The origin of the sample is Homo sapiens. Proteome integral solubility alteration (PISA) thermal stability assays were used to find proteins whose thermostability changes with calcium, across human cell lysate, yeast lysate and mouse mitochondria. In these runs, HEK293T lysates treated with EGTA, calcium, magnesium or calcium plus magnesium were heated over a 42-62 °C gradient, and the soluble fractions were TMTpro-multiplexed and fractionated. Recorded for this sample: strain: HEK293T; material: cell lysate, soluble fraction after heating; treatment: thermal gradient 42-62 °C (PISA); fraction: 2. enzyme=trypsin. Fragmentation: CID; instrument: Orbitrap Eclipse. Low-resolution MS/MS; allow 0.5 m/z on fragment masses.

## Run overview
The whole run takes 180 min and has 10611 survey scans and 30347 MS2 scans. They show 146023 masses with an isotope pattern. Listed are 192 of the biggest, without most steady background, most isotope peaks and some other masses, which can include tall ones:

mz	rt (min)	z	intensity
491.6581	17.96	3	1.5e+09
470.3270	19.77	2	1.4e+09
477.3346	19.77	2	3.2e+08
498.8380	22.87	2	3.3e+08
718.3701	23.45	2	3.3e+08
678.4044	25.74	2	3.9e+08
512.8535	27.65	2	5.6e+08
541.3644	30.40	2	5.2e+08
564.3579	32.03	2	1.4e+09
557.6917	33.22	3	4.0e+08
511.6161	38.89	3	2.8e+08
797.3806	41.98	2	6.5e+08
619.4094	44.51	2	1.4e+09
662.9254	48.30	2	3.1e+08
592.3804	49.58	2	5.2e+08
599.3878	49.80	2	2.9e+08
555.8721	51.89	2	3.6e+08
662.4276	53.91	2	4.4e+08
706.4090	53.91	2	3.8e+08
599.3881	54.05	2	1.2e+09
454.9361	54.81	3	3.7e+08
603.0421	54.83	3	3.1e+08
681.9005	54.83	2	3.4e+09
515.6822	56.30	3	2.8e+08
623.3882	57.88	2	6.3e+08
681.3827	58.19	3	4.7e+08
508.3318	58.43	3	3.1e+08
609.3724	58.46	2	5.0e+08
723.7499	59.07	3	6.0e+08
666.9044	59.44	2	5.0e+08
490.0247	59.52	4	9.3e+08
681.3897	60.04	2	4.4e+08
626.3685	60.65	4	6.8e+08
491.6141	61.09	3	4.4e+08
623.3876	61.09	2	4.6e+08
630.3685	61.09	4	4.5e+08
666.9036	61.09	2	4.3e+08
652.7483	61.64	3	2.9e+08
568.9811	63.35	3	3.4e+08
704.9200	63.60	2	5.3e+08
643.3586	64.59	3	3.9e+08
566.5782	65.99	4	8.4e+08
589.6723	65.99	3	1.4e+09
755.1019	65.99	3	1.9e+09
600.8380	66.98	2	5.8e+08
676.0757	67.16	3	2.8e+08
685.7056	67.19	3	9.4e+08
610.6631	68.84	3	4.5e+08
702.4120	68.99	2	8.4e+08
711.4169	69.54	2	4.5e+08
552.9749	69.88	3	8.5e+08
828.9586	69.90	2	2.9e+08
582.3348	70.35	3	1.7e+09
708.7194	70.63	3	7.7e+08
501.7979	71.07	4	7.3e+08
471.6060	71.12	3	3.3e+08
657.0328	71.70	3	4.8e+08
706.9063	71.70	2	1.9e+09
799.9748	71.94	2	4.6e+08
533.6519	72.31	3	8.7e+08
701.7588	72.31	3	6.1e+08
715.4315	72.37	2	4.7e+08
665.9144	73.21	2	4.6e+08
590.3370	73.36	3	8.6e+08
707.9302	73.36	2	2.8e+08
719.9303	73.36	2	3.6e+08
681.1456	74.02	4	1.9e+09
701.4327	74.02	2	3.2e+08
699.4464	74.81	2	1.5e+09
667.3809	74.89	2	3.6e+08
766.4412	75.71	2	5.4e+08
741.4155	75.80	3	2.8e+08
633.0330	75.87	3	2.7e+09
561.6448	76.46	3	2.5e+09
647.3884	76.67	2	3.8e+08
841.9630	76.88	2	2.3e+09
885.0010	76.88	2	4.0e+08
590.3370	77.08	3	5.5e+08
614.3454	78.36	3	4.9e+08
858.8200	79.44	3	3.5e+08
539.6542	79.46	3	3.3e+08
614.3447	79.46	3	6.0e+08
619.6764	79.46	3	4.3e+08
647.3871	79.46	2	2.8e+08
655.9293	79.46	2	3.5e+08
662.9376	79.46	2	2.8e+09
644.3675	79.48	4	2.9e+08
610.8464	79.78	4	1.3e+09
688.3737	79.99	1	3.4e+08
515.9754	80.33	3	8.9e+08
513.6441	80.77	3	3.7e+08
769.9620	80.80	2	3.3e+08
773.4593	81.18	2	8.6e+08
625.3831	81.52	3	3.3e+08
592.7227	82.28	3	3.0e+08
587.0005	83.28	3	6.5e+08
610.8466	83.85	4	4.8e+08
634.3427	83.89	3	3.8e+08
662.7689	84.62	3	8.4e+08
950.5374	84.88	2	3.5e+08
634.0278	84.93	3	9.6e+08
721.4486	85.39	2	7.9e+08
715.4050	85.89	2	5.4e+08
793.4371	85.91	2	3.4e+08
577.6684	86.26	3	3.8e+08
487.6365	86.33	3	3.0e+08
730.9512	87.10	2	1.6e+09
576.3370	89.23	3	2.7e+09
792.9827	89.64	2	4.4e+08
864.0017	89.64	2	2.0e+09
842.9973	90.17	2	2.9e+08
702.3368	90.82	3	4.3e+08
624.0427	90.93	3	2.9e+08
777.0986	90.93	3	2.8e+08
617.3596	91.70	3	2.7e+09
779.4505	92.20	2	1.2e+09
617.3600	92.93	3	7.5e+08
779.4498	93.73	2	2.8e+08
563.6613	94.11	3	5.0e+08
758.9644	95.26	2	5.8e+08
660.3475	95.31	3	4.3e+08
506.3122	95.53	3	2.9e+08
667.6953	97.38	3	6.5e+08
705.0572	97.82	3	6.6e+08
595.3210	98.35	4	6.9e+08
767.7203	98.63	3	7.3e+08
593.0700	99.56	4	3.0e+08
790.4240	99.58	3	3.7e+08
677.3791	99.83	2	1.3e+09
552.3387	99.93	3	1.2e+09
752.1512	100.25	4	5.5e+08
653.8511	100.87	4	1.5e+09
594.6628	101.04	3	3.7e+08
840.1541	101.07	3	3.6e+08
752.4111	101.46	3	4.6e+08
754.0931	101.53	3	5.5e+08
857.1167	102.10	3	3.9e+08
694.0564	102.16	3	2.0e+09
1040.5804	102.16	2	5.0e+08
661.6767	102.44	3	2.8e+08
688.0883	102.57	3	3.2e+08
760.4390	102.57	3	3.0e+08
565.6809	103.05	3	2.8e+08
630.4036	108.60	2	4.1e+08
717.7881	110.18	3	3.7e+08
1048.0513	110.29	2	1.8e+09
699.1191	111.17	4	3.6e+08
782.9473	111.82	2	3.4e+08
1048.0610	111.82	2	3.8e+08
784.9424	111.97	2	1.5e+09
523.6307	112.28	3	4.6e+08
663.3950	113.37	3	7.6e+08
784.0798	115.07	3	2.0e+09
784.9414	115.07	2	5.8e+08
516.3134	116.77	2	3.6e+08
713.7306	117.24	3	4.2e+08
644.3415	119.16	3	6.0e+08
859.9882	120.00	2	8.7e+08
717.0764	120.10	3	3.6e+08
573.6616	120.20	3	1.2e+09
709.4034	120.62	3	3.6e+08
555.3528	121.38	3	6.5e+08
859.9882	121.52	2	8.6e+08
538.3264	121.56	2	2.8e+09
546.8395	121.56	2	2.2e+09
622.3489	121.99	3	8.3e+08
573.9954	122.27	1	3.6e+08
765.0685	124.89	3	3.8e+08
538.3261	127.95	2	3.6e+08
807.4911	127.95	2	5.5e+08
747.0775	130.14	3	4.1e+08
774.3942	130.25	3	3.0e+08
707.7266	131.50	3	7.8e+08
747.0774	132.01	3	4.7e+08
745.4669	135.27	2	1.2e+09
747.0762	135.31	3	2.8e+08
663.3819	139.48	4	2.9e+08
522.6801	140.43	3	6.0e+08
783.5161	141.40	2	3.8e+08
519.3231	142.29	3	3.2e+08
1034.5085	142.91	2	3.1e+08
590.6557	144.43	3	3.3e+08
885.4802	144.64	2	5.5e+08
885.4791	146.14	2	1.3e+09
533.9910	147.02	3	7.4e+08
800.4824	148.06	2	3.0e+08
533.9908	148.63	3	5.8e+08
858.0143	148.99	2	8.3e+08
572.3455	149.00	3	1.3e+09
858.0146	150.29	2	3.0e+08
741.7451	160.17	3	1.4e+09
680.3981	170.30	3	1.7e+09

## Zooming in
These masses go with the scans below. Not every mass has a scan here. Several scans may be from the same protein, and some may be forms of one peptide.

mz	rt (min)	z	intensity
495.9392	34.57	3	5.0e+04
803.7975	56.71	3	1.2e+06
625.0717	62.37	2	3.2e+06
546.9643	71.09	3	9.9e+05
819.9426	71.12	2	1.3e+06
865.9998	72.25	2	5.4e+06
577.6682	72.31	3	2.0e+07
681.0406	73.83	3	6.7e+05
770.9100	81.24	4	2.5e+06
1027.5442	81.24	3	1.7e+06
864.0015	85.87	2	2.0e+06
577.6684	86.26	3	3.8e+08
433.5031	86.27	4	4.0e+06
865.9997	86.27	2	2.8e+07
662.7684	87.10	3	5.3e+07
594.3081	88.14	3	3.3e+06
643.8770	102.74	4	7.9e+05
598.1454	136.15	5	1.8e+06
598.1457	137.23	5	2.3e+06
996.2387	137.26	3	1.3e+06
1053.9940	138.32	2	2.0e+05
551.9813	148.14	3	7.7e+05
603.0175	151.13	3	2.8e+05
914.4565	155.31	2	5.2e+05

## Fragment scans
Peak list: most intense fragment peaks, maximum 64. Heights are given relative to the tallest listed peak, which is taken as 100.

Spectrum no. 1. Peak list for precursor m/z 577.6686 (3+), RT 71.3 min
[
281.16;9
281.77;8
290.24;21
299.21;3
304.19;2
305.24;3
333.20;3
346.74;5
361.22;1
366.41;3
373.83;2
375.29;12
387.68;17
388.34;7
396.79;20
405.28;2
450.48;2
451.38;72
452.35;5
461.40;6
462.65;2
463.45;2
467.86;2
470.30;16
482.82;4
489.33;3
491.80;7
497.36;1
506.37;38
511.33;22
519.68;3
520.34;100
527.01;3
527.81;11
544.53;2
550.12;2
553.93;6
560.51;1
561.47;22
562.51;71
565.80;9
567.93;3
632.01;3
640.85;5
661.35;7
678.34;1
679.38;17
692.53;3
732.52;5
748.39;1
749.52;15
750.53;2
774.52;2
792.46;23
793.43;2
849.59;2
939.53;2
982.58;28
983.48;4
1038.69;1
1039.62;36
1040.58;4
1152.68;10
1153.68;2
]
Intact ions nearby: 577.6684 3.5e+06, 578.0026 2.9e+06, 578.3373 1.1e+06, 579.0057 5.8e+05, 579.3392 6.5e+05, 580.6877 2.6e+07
Annotated peaks: 346.74 is y3²⁺, 375.29 is y4²⁺, 387.68 is b5-H2O²⁺, 396.79 is b5²⁺, 451.38 is y1, 452.35 is y1 iso1, 470.30 is y5²⁺, 482.82 is b6-H2O²⁺, 491.80 is b6²⁺, 511.33 is b7-H2O²⁺, 520.34 is b7²⁺, 527.01 is y6²⁺, 561.47 is y2-H2O, 632.01 is b9-H2O²⁺, 640.85 is b9²⁺, 679.38 is b4, 692.53 is y3, 732.52 is y4-NH3, 749.52 is y4, 750.53 is y4 iso1, 792.46 is b5, 793.43 is b5 iso1, 939.53 is y5, 982.58 is b6, 983.48 is b6 iso1, 1039.62 is b7, 1040.58 is b7 iso1, 1152.68 is b8
Potential peptides:
#1 (tmtpro)-SADTLW(kyn)GIQK(tmtpro), 0.90
Source protein: L-lactate dehydrogenase A chain (LDHA, P00338)

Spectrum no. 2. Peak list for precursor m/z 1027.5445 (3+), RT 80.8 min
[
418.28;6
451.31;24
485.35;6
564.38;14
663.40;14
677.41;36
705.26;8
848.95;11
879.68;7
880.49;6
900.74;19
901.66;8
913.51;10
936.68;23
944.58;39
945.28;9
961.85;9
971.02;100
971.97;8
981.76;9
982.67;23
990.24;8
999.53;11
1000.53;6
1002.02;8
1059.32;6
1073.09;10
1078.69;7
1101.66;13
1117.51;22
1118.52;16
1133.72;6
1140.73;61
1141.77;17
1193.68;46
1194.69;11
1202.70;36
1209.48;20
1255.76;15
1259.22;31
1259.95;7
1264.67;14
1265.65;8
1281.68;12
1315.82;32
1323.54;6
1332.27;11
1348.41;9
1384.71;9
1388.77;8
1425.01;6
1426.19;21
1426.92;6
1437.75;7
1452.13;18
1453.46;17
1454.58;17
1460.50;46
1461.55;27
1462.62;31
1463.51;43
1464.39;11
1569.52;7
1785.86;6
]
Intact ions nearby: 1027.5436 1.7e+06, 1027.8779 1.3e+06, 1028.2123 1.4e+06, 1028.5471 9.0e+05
Annotated peaks: 418.28 is b1, 451.31 is y1, 564.38 is y2, 663.40 is y3, 677.41 is b4, 848.95 is b11²⁺, 879.68 is y5, 913.51 is b12²⁺, 936.68 is y6, 944.58 is y12²⁺, 971.02 is b13²⁺, 999.53 is b14²⁺, 1002.02 is y13²⁺, 1073.09 is b15²⁺, 1078.69 is b8, 1101.66 is b16²⁺, 1140.73 is y8, 1141.77 is y8 iso1, 1193.68 is b9, 1194.69 is b9 iso1, 1202.70 is y17²⁺, 1209.48 is b18²⁺, 1255.76 is y9, 1259.22 is b19²⁺, 1264.67 is b10, 1265.65 is b10 iso1, 1315.82 is b20²⁺, 1332.27 is y20²⁺, 1384.71 is y10
Potential peptides:
#1 (tmtpro)-IGSDGSQEDAK(tmtpro)EDGFGSEVIK(tmtpro), 0.99
Source protein: Zinc finger protein 711 (ZNF711, Q9Y462)

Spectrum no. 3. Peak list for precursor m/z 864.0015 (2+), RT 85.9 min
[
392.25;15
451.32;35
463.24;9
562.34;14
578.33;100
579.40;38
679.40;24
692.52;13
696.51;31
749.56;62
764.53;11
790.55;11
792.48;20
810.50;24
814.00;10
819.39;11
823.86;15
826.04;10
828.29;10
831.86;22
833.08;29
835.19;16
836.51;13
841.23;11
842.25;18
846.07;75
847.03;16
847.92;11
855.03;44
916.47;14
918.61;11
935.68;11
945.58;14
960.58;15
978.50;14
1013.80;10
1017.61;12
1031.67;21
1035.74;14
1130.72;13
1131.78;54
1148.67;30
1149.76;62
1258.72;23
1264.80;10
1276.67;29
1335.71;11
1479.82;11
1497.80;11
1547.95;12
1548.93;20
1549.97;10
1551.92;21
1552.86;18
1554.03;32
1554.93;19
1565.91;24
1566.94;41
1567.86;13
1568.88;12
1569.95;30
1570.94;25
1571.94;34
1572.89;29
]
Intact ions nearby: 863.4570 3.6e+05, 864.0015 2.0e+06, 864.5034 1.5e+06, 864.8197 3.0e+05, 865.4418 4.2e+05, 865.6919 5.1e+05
Against scan 1, the neutral mass is about 4.00 Da lighter. Recurring here: that scan's b4, b5, y1, y3 and y4. Moved by the same mass: that scan's b6 to 978.50, b8 to 1148.67, y5 to 935.68.
Annotated peaks: 392.25 is b1, 451.32 is y1, 463.24 is b2, 562.34 is y2-NH3, 578.33 is b3, 679.40 is b4, 692.52 is y3, 749.56 is y4, 792.48 is b5, 855.03 is precursor-H2O²⁺, 918.61 is y5-NH3, 935.68 is y5, 960.58 is b6-H2O, 978.50 is b6, 1017.61 is b7-H2O, 1031.67 is y6-NH3, 1130.72 is b8-H2O, 1148.67 is b8, 1149.76 is y7, 1258.72 is b9-H2O, 1264.80 is y8, 1276.67 is b9, 1335.71 is y9
Potential peptides:
#1 (tmtpro)-SADTLWGIQK(tmtpro), 0.99
Source protein: L-lactate dehydrogenase A chain (LDHA, P00338)

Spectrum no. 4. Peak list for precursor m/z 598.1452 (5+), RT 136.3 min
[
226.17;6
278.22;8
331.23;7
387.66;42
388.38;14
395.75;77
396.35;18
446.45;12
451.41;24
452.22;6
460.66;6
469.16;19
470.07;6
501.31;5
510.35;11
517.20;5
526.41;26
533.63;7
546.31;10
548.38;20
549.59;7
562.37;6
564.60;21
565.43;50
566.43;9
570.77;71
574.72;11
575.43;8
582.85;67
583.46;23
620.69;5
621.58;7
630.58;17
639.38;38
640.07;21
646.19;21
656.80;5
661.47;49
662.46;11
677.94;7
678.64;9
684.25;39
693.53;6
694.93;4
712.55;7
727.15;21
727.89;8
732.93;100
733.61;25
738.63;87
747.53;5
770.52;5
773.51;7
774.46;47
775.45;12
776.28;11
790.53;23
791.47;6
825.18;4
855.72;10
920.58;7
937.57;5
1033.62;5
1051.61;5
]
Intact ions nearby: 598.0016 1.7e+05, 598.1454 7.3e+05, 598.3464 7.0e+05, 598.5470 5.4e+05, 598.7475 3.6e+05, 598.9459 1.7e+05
Annotated peaks: 395.75 is y4²⁺, 446.45 is y5²⁺, 451.41 is y1, 452.22 is y1 iso1, 510.35 is y6²⁺, 526.41 is b6²⁺, 548.38 is b2, 565.43 is y2, 566.43 is y2 iso1, 570.77 is y9³⁺, 582.85 is b7²⁺, 630.58 is b8-H2O²⁺ or y8-H2O²⁺, 639.38 is y8²⁺ or b8²⁺, 646.19 is y11³⁺, 661.47 is b3, 662.46 is b3 iso1, 684.25 is y12³⁺, 693.53 is y3, 738.63 is y13³⁺, 773.51 is y4-NH3, 774.46 is b4, 775.45 is b4 iso1, 790.53 is y4, 791.47 is y4 iso1, 855.72 is y9²⁺ or b9²⁺, 937.57 is b5, 1033.62 is b6-H2O, 1051.61 is b6
Potential peptides:
#1 (tmtpro)-DQLIYNLLK(tmtpro)EEQTPQNK(tmtpro), 0.99
Source protein: L-lactate dehydrogenase A chain (LDHA, P00338)

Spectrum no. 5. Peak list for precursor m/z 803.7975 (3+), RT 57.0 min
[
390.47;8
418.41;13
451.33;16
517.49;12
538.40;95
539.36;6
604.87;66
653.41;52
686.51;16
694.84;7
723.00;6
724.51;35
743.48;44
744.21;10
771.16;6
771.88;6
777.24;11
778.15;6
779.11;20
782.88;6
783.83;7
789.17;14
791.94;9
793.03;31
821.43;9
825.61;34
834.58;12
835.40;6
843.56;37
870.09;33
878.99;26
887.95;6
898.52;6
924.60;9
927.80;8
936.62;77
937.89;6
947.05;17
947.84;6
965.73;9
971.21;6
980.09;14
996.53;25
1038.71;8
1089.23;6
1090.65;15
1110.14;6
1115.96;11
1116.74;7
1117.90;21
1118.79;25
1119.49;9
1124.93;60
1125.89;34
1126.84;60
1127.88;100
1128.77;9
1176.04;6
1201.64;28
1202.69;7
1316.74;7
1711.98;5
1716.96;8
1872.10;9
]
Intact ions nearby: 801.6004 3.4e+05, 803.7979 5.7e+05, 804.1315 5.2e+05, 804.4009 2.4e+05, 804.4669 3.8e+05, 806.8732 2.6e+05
Annotated peaks: 390.47 is a1, 418.41 is b1, 451.33 is y1, 517.49 is b2, 538.40 is y2, 539.36 is y2 iso1, 604.87 is b6²⁺, 653.41 is y3, 686.51 is b7²⁺, 724.51 is y4, 743.48 is b8²⁺, 793.03 is b9²⁺, 825.61 is y5, 834.58 is b10-H2O²⁺, 843.56 is b10²⁺, 870.09 is b11-H2O²⁺, 878.99 is b11²⁺, 924.60 is y6, 927.80 is b12-H2O²⁺, 936.62 is b12²⁺, 947.05 is y12²⁺, 971.21 is b13-H2O²⁺, 980.09 is b13²⁺, 996.53 is y13²⁺, 1038.71 is y7, 1201.64 is y8, 1202.69 is y8 iso1, 1316.74 is y9, 1872.10 is b12
Potential peptides:
#1 (tmtpro)-IVSGK(tmtpro)DYNVTAN(deam)SK(tmtpro), 0.99
Source protein: L-lactate dehydrogenase A chain (LDHA, P00338)

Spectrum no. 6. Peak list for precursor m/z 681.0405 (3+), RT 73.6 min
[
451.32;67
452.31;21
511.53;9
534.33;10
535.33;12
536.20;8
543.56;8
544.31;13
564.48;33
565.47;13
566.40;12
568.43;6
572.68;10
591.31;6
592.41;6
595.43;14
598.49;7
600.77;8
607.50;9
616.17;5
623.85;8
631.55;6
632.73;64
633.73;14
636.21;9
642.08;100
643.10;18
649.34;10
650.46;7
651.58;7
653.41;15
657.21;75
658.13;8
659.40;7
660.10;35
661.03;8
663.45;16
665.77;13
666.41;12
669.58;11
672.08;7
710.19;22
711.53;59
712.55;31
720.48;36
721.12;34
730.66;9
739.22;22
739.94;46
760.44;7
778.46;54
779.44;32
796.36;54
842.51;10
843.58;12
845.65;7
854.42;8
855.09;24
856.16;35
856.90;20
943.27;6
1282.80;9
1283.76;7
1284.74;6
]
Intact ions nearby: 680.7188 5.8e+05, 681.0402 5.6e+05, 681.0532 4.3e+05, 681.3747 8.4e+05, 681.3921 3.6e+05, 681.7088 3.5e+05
Annotated peaks: 451.32 is y1, 452.31 is y1 iso1, 535.33 is y7²⁺ or b8-H2O²⁺, 544.31 is b8²⁺, 564.48 is y2, 565.47 is y2 iso1, 572.68 is b9²⁺, 607.50 is b10-H2O²⁺, 632.73 is y9²⁺, 649.34 is a4, 657.21 is b11-H2O²⁺, 659.40 is b4-H2O, 665.77 is b11²⁺, 711.53 is y3, 712.55 is y3 iso1, 730.66 is b12-H2O²⁺, 760.44 is b5-H2O, 778.46 is b5, 779.44 is b5 iso1, 796.36 is b13²⁺
Potential peptides:
#1 (tmtpro)-EDGATPPDGSVFIK(tmtpro), 0.90
Source protein: Tetratricopeptide repeat protein 33 (TTC33, Q6PID6)

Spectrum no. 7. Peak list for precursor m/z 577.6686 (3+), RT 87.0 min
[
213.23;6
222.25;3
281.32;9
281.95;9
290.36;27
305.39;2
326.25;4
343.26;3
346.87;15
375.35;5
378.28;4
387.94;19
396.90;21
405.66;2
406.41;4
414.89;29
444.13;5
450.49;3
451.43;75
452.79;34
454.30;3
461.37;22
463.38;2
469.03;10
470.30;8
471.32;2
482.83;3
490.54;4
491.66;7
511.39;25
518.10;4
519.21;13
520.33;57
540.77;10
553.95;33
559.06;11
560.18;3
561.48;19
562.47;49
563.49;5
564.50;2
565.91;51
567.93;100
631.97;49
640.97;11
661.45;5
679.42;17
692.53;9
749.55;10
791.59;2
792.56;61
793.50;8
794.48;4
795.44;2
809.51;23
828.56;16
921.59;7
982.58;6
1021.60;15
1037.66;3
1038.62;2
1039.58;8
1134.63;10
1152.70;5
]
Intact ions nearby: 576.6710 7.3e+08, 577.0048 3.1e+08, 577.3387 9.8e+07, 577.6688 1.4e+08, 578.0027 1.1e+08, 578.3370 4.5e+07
The same precursor as scan 1, but 16 min later. Recurring here: that scan's b8, b9²⁺, y1, y3, y3²⁺, y4, y4²⁺ and y5²⁺.
Annotated peaks: 290.36 is y2²⁺, 346.87 is y3²⁺, 375.35 is y4²⁺, 387.94 is b5-H2O²⁺, 396.90 is b5²⁺, 451.43 is y1, 463.38 is b2, 470.30 is y5²⁺, 482.83 is b6-H2O²⁺, 511.39 is b7-H2O²⁺, 520.33 is b7²⁺, 561.48 is y2-H2O, 562.47 is y2-NH3, 563.49 is y2-NH3 iso1, 567.93 is b8-H2O²⁺, 631.97 is b9-H2O²⁺, 640.97 is b9²⁺, 679.42 is b4, 692.53 is y3, 749.55 is y4, 792.56 is b5, 793.50 is b5 iso1, 982.58 is b6, 1021.60 is b7-H2O, 1039.58 is b7, 1134.63 is b8-H2O, 1152.70 is b8
Potential peptides:
#1 (tmtpro)-SADTLW(kyn)GIQK(tmtpro), 0.90
Source protein: L-lactate dehydrogenase A chain (LDHA, P00338)

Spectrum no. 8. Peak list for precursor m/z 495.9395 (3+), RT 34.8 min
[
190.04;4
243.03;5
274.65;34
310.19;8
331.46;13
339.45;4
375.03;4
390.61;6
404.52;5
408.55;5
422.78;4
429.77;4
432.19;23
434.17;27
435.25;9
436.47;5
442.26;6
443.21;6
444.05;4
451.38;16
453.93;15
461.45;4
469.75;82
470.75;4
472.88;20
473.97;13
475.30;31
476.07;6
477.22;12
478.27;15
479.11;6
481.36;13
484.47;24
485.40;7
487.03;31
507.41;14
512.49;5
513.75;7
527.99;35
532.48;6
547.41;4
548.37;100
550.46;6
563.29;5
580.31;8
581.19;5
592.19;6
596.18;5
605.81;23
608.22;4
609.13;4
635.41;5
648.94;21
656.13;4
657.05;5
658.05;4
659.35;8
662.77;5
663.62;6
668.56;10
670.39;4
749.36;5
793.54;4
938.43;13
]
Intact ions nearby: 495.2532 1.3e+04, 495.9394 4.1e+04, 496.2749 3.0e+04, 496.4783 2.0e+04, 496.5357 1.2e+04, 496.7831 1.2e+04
Annotated peaks: 190.04 is b1, 274.65 is y2²⁺, 432.19 is b3, 434.17 is b7²⁺ or y1-NH3, 451.38 is y1, 469.75 is b8²⁺, 527.99 is y7²⁺, 548.37 is y2, 648.94 is y9²⁺, 938.43 is b8
Potential peptides:
#1 (ac)-M(ox)NQPPQIAPK(tmtpro), 0.99
Source protein: Eukaryotic translation initiation factor 4 gamma 1 (EIF4G1, Q04637)

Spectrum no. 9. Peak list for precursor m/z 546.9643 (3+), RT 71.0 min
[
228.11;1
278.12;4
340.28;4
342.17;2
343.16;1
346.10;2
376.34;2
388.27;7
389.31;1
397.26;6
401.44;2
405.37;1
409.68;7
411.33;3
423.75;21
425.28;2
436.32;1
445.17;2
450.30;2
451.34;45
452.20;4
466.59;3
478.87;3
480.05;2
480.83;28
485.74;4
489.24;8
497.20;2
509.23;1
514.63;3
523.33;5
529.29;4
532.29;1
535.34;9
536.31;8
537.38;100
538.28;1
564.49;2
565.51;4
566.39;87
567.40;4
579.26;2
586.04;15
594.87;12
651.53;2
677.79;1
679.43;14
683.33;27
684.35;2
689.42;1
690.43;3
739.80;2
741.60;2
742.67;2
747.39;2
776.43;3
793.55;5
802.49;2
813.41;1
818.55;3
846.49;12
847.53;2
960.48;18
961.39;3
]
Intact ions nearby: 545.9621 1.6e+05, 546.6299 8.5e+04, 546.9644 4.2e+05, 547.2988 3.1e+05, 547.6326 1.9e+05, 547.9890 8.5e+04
Annotated peaks: 340.28 is y3²⁺, 388.27 is y4-H2O²⁺, 397.26 is y4²⁺, 423.75 is b4²⁺, 451.34 is y1, 452.20 is y1 iso1, 478.87 is y5²⁺, 480.83 is b5²⁺, 537.38 is b6²⁺, 566.39 is y2, 567.40 is y2 iso1, 586.04 is b7-H2O²⁺, 594.87 is b7²⁺, 679.43 is y3, 683.33 is b3, 684.35 is b3 iso1, 776.43 is y4-NH3, 793.55 is y4, 846.49 is b4, 847.53 is b4 iso1, 960.48 is b5, 961.39 is b5 iso1
Potential peptides:
#1 (tmtpro)-AC(cam)FYNLDK(tmtpro), 0.99
Source protein: Splicing factor 45 (RBM17, Q96I25)

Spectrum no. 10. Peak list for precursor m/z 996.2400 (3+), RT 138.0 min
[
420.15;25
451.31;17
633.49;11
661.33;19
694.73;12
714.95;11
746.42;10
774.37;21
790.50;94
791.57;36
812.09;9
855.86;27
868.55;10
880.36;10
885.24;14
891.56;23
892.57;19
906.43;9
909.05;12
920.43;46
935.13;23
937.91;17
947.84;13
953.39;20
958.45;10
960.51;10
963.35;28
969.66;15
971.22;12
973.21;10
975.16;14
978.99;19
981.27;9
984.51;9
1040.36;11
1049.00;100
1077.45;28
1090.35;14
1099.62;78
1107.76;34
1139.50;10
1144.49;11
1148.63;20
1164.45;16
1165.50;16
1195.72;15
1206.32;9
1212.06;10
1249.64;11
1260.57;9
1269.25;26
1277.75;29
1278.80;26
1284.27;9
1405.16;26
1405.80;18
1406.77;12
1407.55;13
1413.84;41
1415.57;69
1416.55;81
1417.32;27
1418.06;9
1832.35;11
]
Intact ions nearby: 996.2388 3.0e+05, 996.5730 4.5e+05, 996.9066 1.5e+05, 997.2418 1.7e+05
The same neutral mass as scan 4, at another charge, but 2 min later. Shared peaks include that scan's b3, b4, y1 and y4.
Annotated peaks: 420.15 is b1, 451.31 is y1, 633.49 is a3, 661.33 is b3, 774.37 is b4, 790.50 is y4, 791.57 is y4 iso1, 855.86 is b9²⁺ or y9²⁺, 891.56 is y5, 920.43 is b10²⁺ or b5-NH3, 984.51 is b11²⁺, 1049.00 is b12²⁺, 1090.35 is b13-H2O²⁺, 1148.63 is y7, 1277.75 is b8 or y8, 1284.27 is y16²⁺
Potential peptides:
#1 (tmtpro)-DQLIYNLLK(tmtpro)EEQTPQNK(tmtpro), 0.99
Source protein: L-lactate dehydrogenase A chain (LDHA, P00338)

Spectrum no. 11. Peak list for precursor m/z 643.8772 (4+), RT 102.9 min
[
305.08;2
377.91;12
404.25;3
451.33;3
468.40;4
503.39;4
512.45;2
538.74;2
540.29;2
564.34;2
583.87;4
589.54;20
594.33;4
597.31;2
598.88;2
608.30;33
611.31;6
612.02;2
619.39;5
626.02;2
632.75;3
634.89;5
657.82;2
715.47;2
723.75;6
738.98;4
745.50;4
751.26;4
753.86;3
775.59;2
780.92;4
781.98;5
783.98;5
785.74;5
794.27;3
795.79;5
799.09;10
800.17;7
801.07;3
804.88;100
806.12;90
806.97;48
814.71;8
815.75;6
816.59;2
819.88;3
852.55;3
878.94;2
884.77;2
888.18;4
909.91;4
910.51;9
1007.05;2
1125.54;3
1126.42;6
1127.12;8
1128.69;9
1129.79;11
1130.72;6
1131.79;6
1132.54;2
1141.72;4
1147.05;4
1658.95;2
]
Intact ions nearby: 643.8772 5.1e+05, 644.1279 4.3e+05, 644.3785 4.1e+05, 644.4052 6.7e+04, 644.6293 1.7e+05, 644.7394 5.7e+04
Annotated peaks: 377.91 is y3²⁺, 404.25 is b1, 468.40 is b3²⁺, 503.39 is b2, 583.87 is b5²⁺, 738.98 is b7²⁺, 783.98 is y9²⁺, 1126.42 is b11²⁺
Potential peptides:
#1 (tmtpro)-VVK(tmtpro)AC(cam)FYNLDK(tmtpro)FR, 0.90
Source protein: Splicing factor 45 (RBM17, Q96I25)

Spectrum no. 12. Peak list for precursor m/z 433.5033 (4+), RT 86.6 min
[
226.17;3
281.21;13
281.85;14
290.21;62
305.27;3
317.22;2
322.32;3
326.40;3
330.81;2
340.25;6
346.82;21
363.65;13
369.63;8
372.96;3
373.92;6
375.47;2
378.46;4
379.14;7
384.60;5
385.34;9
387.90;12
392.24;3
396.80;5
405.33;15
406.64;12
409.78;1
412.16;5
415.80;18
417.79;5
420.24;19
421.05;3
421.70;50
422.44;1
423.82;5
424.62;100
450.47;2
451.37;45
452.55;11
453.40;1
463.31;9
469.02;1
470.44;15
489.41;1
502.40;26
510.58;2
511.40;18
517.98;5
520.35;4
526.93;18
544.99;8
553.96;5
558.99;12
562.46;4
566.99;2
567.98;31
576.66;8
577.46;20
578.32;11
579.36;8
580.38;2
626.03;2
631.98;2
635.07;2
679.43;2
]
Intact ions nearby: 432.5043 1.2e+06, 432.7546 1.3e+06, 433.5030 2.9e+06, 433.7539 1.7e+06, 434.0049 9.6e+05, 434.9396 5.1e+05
Same neutral mass as scan 1, at another charge, but 15 min later. Shared peaks include that scan's b4, y1, y3²⁺, y5²⁺ and y6²⁺.
Annotated peaks: 346.82 is y3²⁺, 387.90 is b5-H2O²⁺, 392.24 is b1, 451.37 is y1, 452.55 is y1 iso1, 463.31 is b2, 470.44 is y5²⁺, 511.40 is b7-H2O²⁺, 526.93 is y6²⁺, 567.98 is b8-H2O²⁺, 635.07 is y8²⁺, 679.43 is b4
Potential peptides:
#1 (tmtpro)-SADTLW(kyn)GIQK(tmtpro), 0.90
Source protein: L-lactate dehydrogenase A chain (LDHA, P00338)

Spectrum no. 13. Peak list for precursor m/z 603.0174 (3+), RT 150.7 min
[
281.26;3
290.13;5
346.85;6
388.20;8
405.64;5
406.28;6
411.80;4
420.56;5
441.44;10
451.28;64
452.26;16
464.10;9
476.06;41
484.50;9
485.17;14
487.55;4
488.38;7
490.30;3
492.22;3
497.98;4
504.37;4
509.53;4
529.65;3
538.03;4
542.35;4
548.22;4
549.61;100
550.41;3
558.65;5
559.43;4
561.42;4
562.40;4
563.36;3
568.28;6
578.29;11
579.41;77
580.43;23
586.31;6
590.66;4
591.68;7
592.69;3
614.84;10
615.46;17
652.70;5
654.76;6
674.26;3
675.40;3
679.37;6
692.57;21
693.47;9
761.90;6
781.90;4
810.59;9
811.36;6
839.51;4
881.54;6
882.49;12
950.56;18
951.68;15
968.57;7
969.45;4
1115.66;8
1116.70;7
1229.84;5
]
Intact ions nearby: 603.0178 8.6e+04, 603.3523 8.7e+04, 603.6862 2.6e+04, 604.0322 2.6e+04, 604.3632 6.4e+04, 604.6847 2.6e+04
Annotated peaks: 346.85 is y3²⁺, 441.44 is b5²⁺, 451.28 is y1, 452.26 is y1 iso1, 464.10 is y5²⁺, 476.06 is b6-H2O²⁺, 485.17 is b6²⁺, 561.42 is y2-H2O, 579.41 is y2, 580.43 is y2 iso1, 614.84 is b8²⁺, 692.57 is y3, 810.59 is b4, 839.51 is y4, 881.54 is b5, 950.56 is b6-H2O, 968.57 is b6, 969.45 is b6 iso1, 1115.66 is b7, 1116.70 is b7 iso1
Potential peptides:
#1 (tmtpro)-YWGVASFLQK(tmtpro), 0.99
Source protein: Retinol-binding protein 4 (RBP4, P02753)

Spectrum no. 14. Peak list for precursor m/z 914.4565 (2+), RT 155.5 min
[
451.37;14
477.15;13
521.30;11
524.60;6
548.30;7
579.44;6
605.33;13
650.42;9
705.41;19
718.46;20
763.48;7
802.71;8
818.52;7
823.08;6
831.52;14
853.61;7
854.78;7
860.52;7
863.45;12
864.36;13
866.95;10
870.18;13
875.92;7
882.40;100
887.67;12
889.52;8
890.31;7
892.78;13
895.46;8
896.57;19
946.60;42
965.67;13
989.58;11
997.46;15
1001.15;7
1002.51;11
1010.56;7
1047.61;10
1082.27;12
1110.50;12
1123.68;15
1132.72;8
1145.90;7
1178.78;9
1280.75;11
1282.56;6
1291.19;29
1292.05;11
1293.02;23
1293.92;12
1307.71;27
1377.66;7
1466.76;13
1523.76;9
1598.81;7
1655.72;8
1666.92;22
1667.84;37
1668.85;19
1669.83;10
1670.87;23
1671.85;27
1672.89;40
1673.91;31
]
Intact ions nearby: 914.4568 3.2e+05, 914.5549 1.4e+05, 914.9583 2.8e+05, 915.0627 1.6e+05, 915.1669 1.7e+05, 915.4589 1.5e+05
Annotated peaks: 521.30 is y4, 548.30 is b2, 605.33 is b3, 650.42 is y5, 718.46 is b4, 763.48 is y6-H2O, 831.52 is b5, 882.40 is y7, 946.60 is b6, 997.46 is y8, 1047.61 is b7, 1110.50 is y9, 1178.78 is b8, 1280.75 is y11, 1307.71 is b9, 1466.76 is y12
Potential peptides:
#1 (tmtpro)-GWGLLDTMEQMSR, 0.99
Source protein: Carboxylesterase 3 (CES3, Q6UWW8)

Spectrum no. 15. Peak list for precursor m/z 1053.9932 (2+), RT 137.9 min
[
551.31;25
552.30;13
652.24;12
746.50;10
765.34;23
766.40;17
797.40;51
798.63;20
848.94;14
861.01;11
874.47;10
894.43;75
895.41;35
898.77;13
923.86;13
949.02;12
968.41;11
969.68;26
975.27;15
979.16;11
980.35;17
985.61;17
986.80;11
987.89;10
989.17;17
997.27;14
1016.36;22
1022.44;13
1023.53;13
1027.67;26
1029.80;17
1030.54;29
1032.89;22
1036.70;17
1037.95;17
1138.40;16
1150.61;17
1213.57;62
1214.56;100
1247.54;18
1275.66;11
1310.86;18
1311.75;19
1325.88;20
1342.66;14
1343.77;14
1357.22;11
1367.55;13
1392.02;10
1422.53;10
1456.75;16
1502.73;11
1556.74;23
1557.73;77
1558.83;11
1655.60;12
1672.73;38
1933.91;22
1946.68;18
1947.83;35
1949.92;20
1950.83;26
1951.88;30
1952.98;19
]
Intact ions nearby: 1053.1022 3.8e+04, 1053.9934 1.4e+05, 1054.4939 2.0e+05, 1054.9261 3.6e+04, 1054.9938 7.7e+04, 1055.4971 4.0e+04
Annotated peaks: 551.31 is b2, 652.24 is b3, 765.34 is b4, 797.40 is y7, 894.43 is b5, 895.41 is b5 iso1, 1213.57 is y11, 1342.66 is y12, 1343.77 is y12 iso1, 1556.74 is y14
Potential peptides:
#1 (tmtpro)-MDTLEPFGDEFSGMAR, 0.90
Source protein: Semaphorin-6A (SEMA6A, Q9H2E6)

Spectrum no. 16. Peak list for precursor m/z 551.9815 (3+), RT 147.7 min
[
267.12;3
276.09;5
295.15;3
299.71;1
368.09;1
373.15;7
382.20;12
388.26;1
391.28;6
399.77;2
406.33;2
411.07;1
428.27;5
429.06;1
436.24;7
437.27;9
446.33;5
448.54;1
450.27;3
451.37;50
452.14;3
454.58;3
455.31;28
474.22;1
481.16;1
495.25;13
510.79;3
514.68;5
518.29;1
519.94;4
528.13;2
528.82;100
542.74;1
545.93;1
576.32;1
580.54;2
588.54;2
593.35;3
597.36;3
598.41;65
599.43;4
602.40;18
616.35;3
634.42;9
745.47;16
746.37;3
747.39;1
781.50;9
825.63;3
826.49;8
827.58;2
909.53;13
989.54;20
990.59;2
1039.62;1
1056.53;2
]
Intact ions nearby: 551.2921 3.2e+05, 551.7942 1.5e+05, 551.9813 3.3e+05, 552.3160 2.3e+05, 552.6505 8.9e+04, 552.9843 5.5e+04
Annotated peaks: 382.20 is b4-H2O²⁺, 391.28 is b4²⁺, 436.24 is b1, 437.27 is y4²⁺, 446.33 is b5-H2O²⁺, 451.37 is y1, 455.31 is b5²⁺, 510.79 is y5²⁺, 519.94 is b6-H2O²⁺, 528.82 is b6²⁺, 593.35 is b7-H2O²⁺, 598.41 is y2, 599.43 is y2 iso1, 602.40 is b7²⁺, 616.35 is b3-H2O, 634.42 is b3, 745.47 is y3, 746.37 is y3 iso1, 781.50 is b4, 909.53 is b5
Potential peptides:
#1 (tmtpro)-MPTFQFFK(tmtpro), 0.99
Source protein: Thioredoxin (TXN, P10599)

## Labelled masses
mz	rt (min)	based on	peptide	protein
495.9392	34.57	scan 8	(ac)-M(ox)NQPPQIAPK(tmtpro)	EIF4G1
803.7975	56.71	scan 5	(tmtpro)-IVSGK(tmtpro)DYNVTAN(deam)SK(tmtpro)	LDHA
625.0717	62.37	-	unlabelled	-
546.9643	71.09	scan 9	(tmtpro)-AC(cam)FYNLDK(tmtpro)	RBM17
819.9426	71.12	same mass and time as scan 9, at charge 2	(tmtpro)-AC(cam)FYNLDK(tmtpro)	RBM17
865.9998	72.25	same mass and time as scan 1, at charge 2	(tmtpro)-SADTLW(kyn)GIQK(tmtpro)	LDHA
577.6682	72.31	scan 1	(tmtpro)-SADTLW(kyn)GIQK(tmtpro)	LDHA
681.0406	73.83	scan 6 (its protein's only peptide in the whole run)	(tmtpro)-EDGATPPDGSVFIK(tmtpro)	TTC33 (rests on one peptide)
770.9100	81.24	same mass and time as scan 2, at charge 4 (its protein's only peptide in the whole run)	(tmtpro)-IGSDGSQEDAK(tmtpro)EDGFGSEVIK(tmtpro)	ZNF711 (rests on one peptide)
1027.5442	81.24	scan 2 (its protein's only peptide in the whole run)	(tmtpro)-IGSDGSQEDAK(tmtpro)EDGFGSEVIK(tmtpro)	ZNF711 (rests on one peptide)
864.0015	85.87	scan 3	(tmtpro)-SADTLWGIQK(tmtpro)	LDHA
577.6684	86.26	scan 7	(tmtpro)-SADTLW(kyn)GIQK(tmtpro)	LDHA
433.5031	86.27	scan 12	(tmtpro)-SADTLW(kyn)GIQK(tmtpro)	LDHA
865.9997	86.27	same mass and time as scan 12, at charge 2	(tmtpro)-SADTLW(kyn)GIQK(tmtpro)	LDHA
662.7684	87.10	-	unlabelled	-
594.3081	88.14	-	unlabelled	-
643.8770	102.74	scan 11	(tmtpro)-VVK(tmtpro)AC(cam)FYNLDK(tmtpro)FR	RBM17
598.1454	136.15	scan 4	(tmtpro)-DQLIYNLLK(tmtpro)EEQTPQNK(tmtpro)	LDHA
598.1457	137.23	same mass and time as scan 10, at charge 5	(tmtpro)-DQLIYNLLK(tmtpro)EEQTPQNK(tmtpro)	LDHA
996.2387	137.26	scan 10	(tmtpro)-DQLIYNLLK(tmtpro)EEQTPQNK(tmtpro)	LDHA
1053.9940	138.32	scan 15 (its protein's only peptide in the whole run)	(tmtpro)-MDTLEPFGDEFSGMAR	SEMA6A (rests on one peptide)
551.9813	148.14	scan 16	(tmtpro)-MPTFQFFK(tmtpro)	TXN
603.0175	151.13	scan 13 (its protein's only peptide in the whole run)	(tmtpro)-YWGVASFLQK(tmtpro)	RBP4 (rests on one peptide)
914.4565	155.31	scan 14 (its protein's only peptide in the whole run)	(tmtpro)-GWGLLDTMEQMSR	CES3 (rests on one peptide)

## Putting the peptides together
- Scans 1, 3, 4, 5, 7, 10 and 12: 3 peptides of L-lactate dehydrogenase A chain (LDHA, P00338). These scans cover residues 6-22, 77-90 and 319-328 of its 332 residues.
- Scans 9 and 11: 2 peptides of Splicing factor 45 (RBM17, Q96I25). These scans cover residues 381-393 of its 401 residues.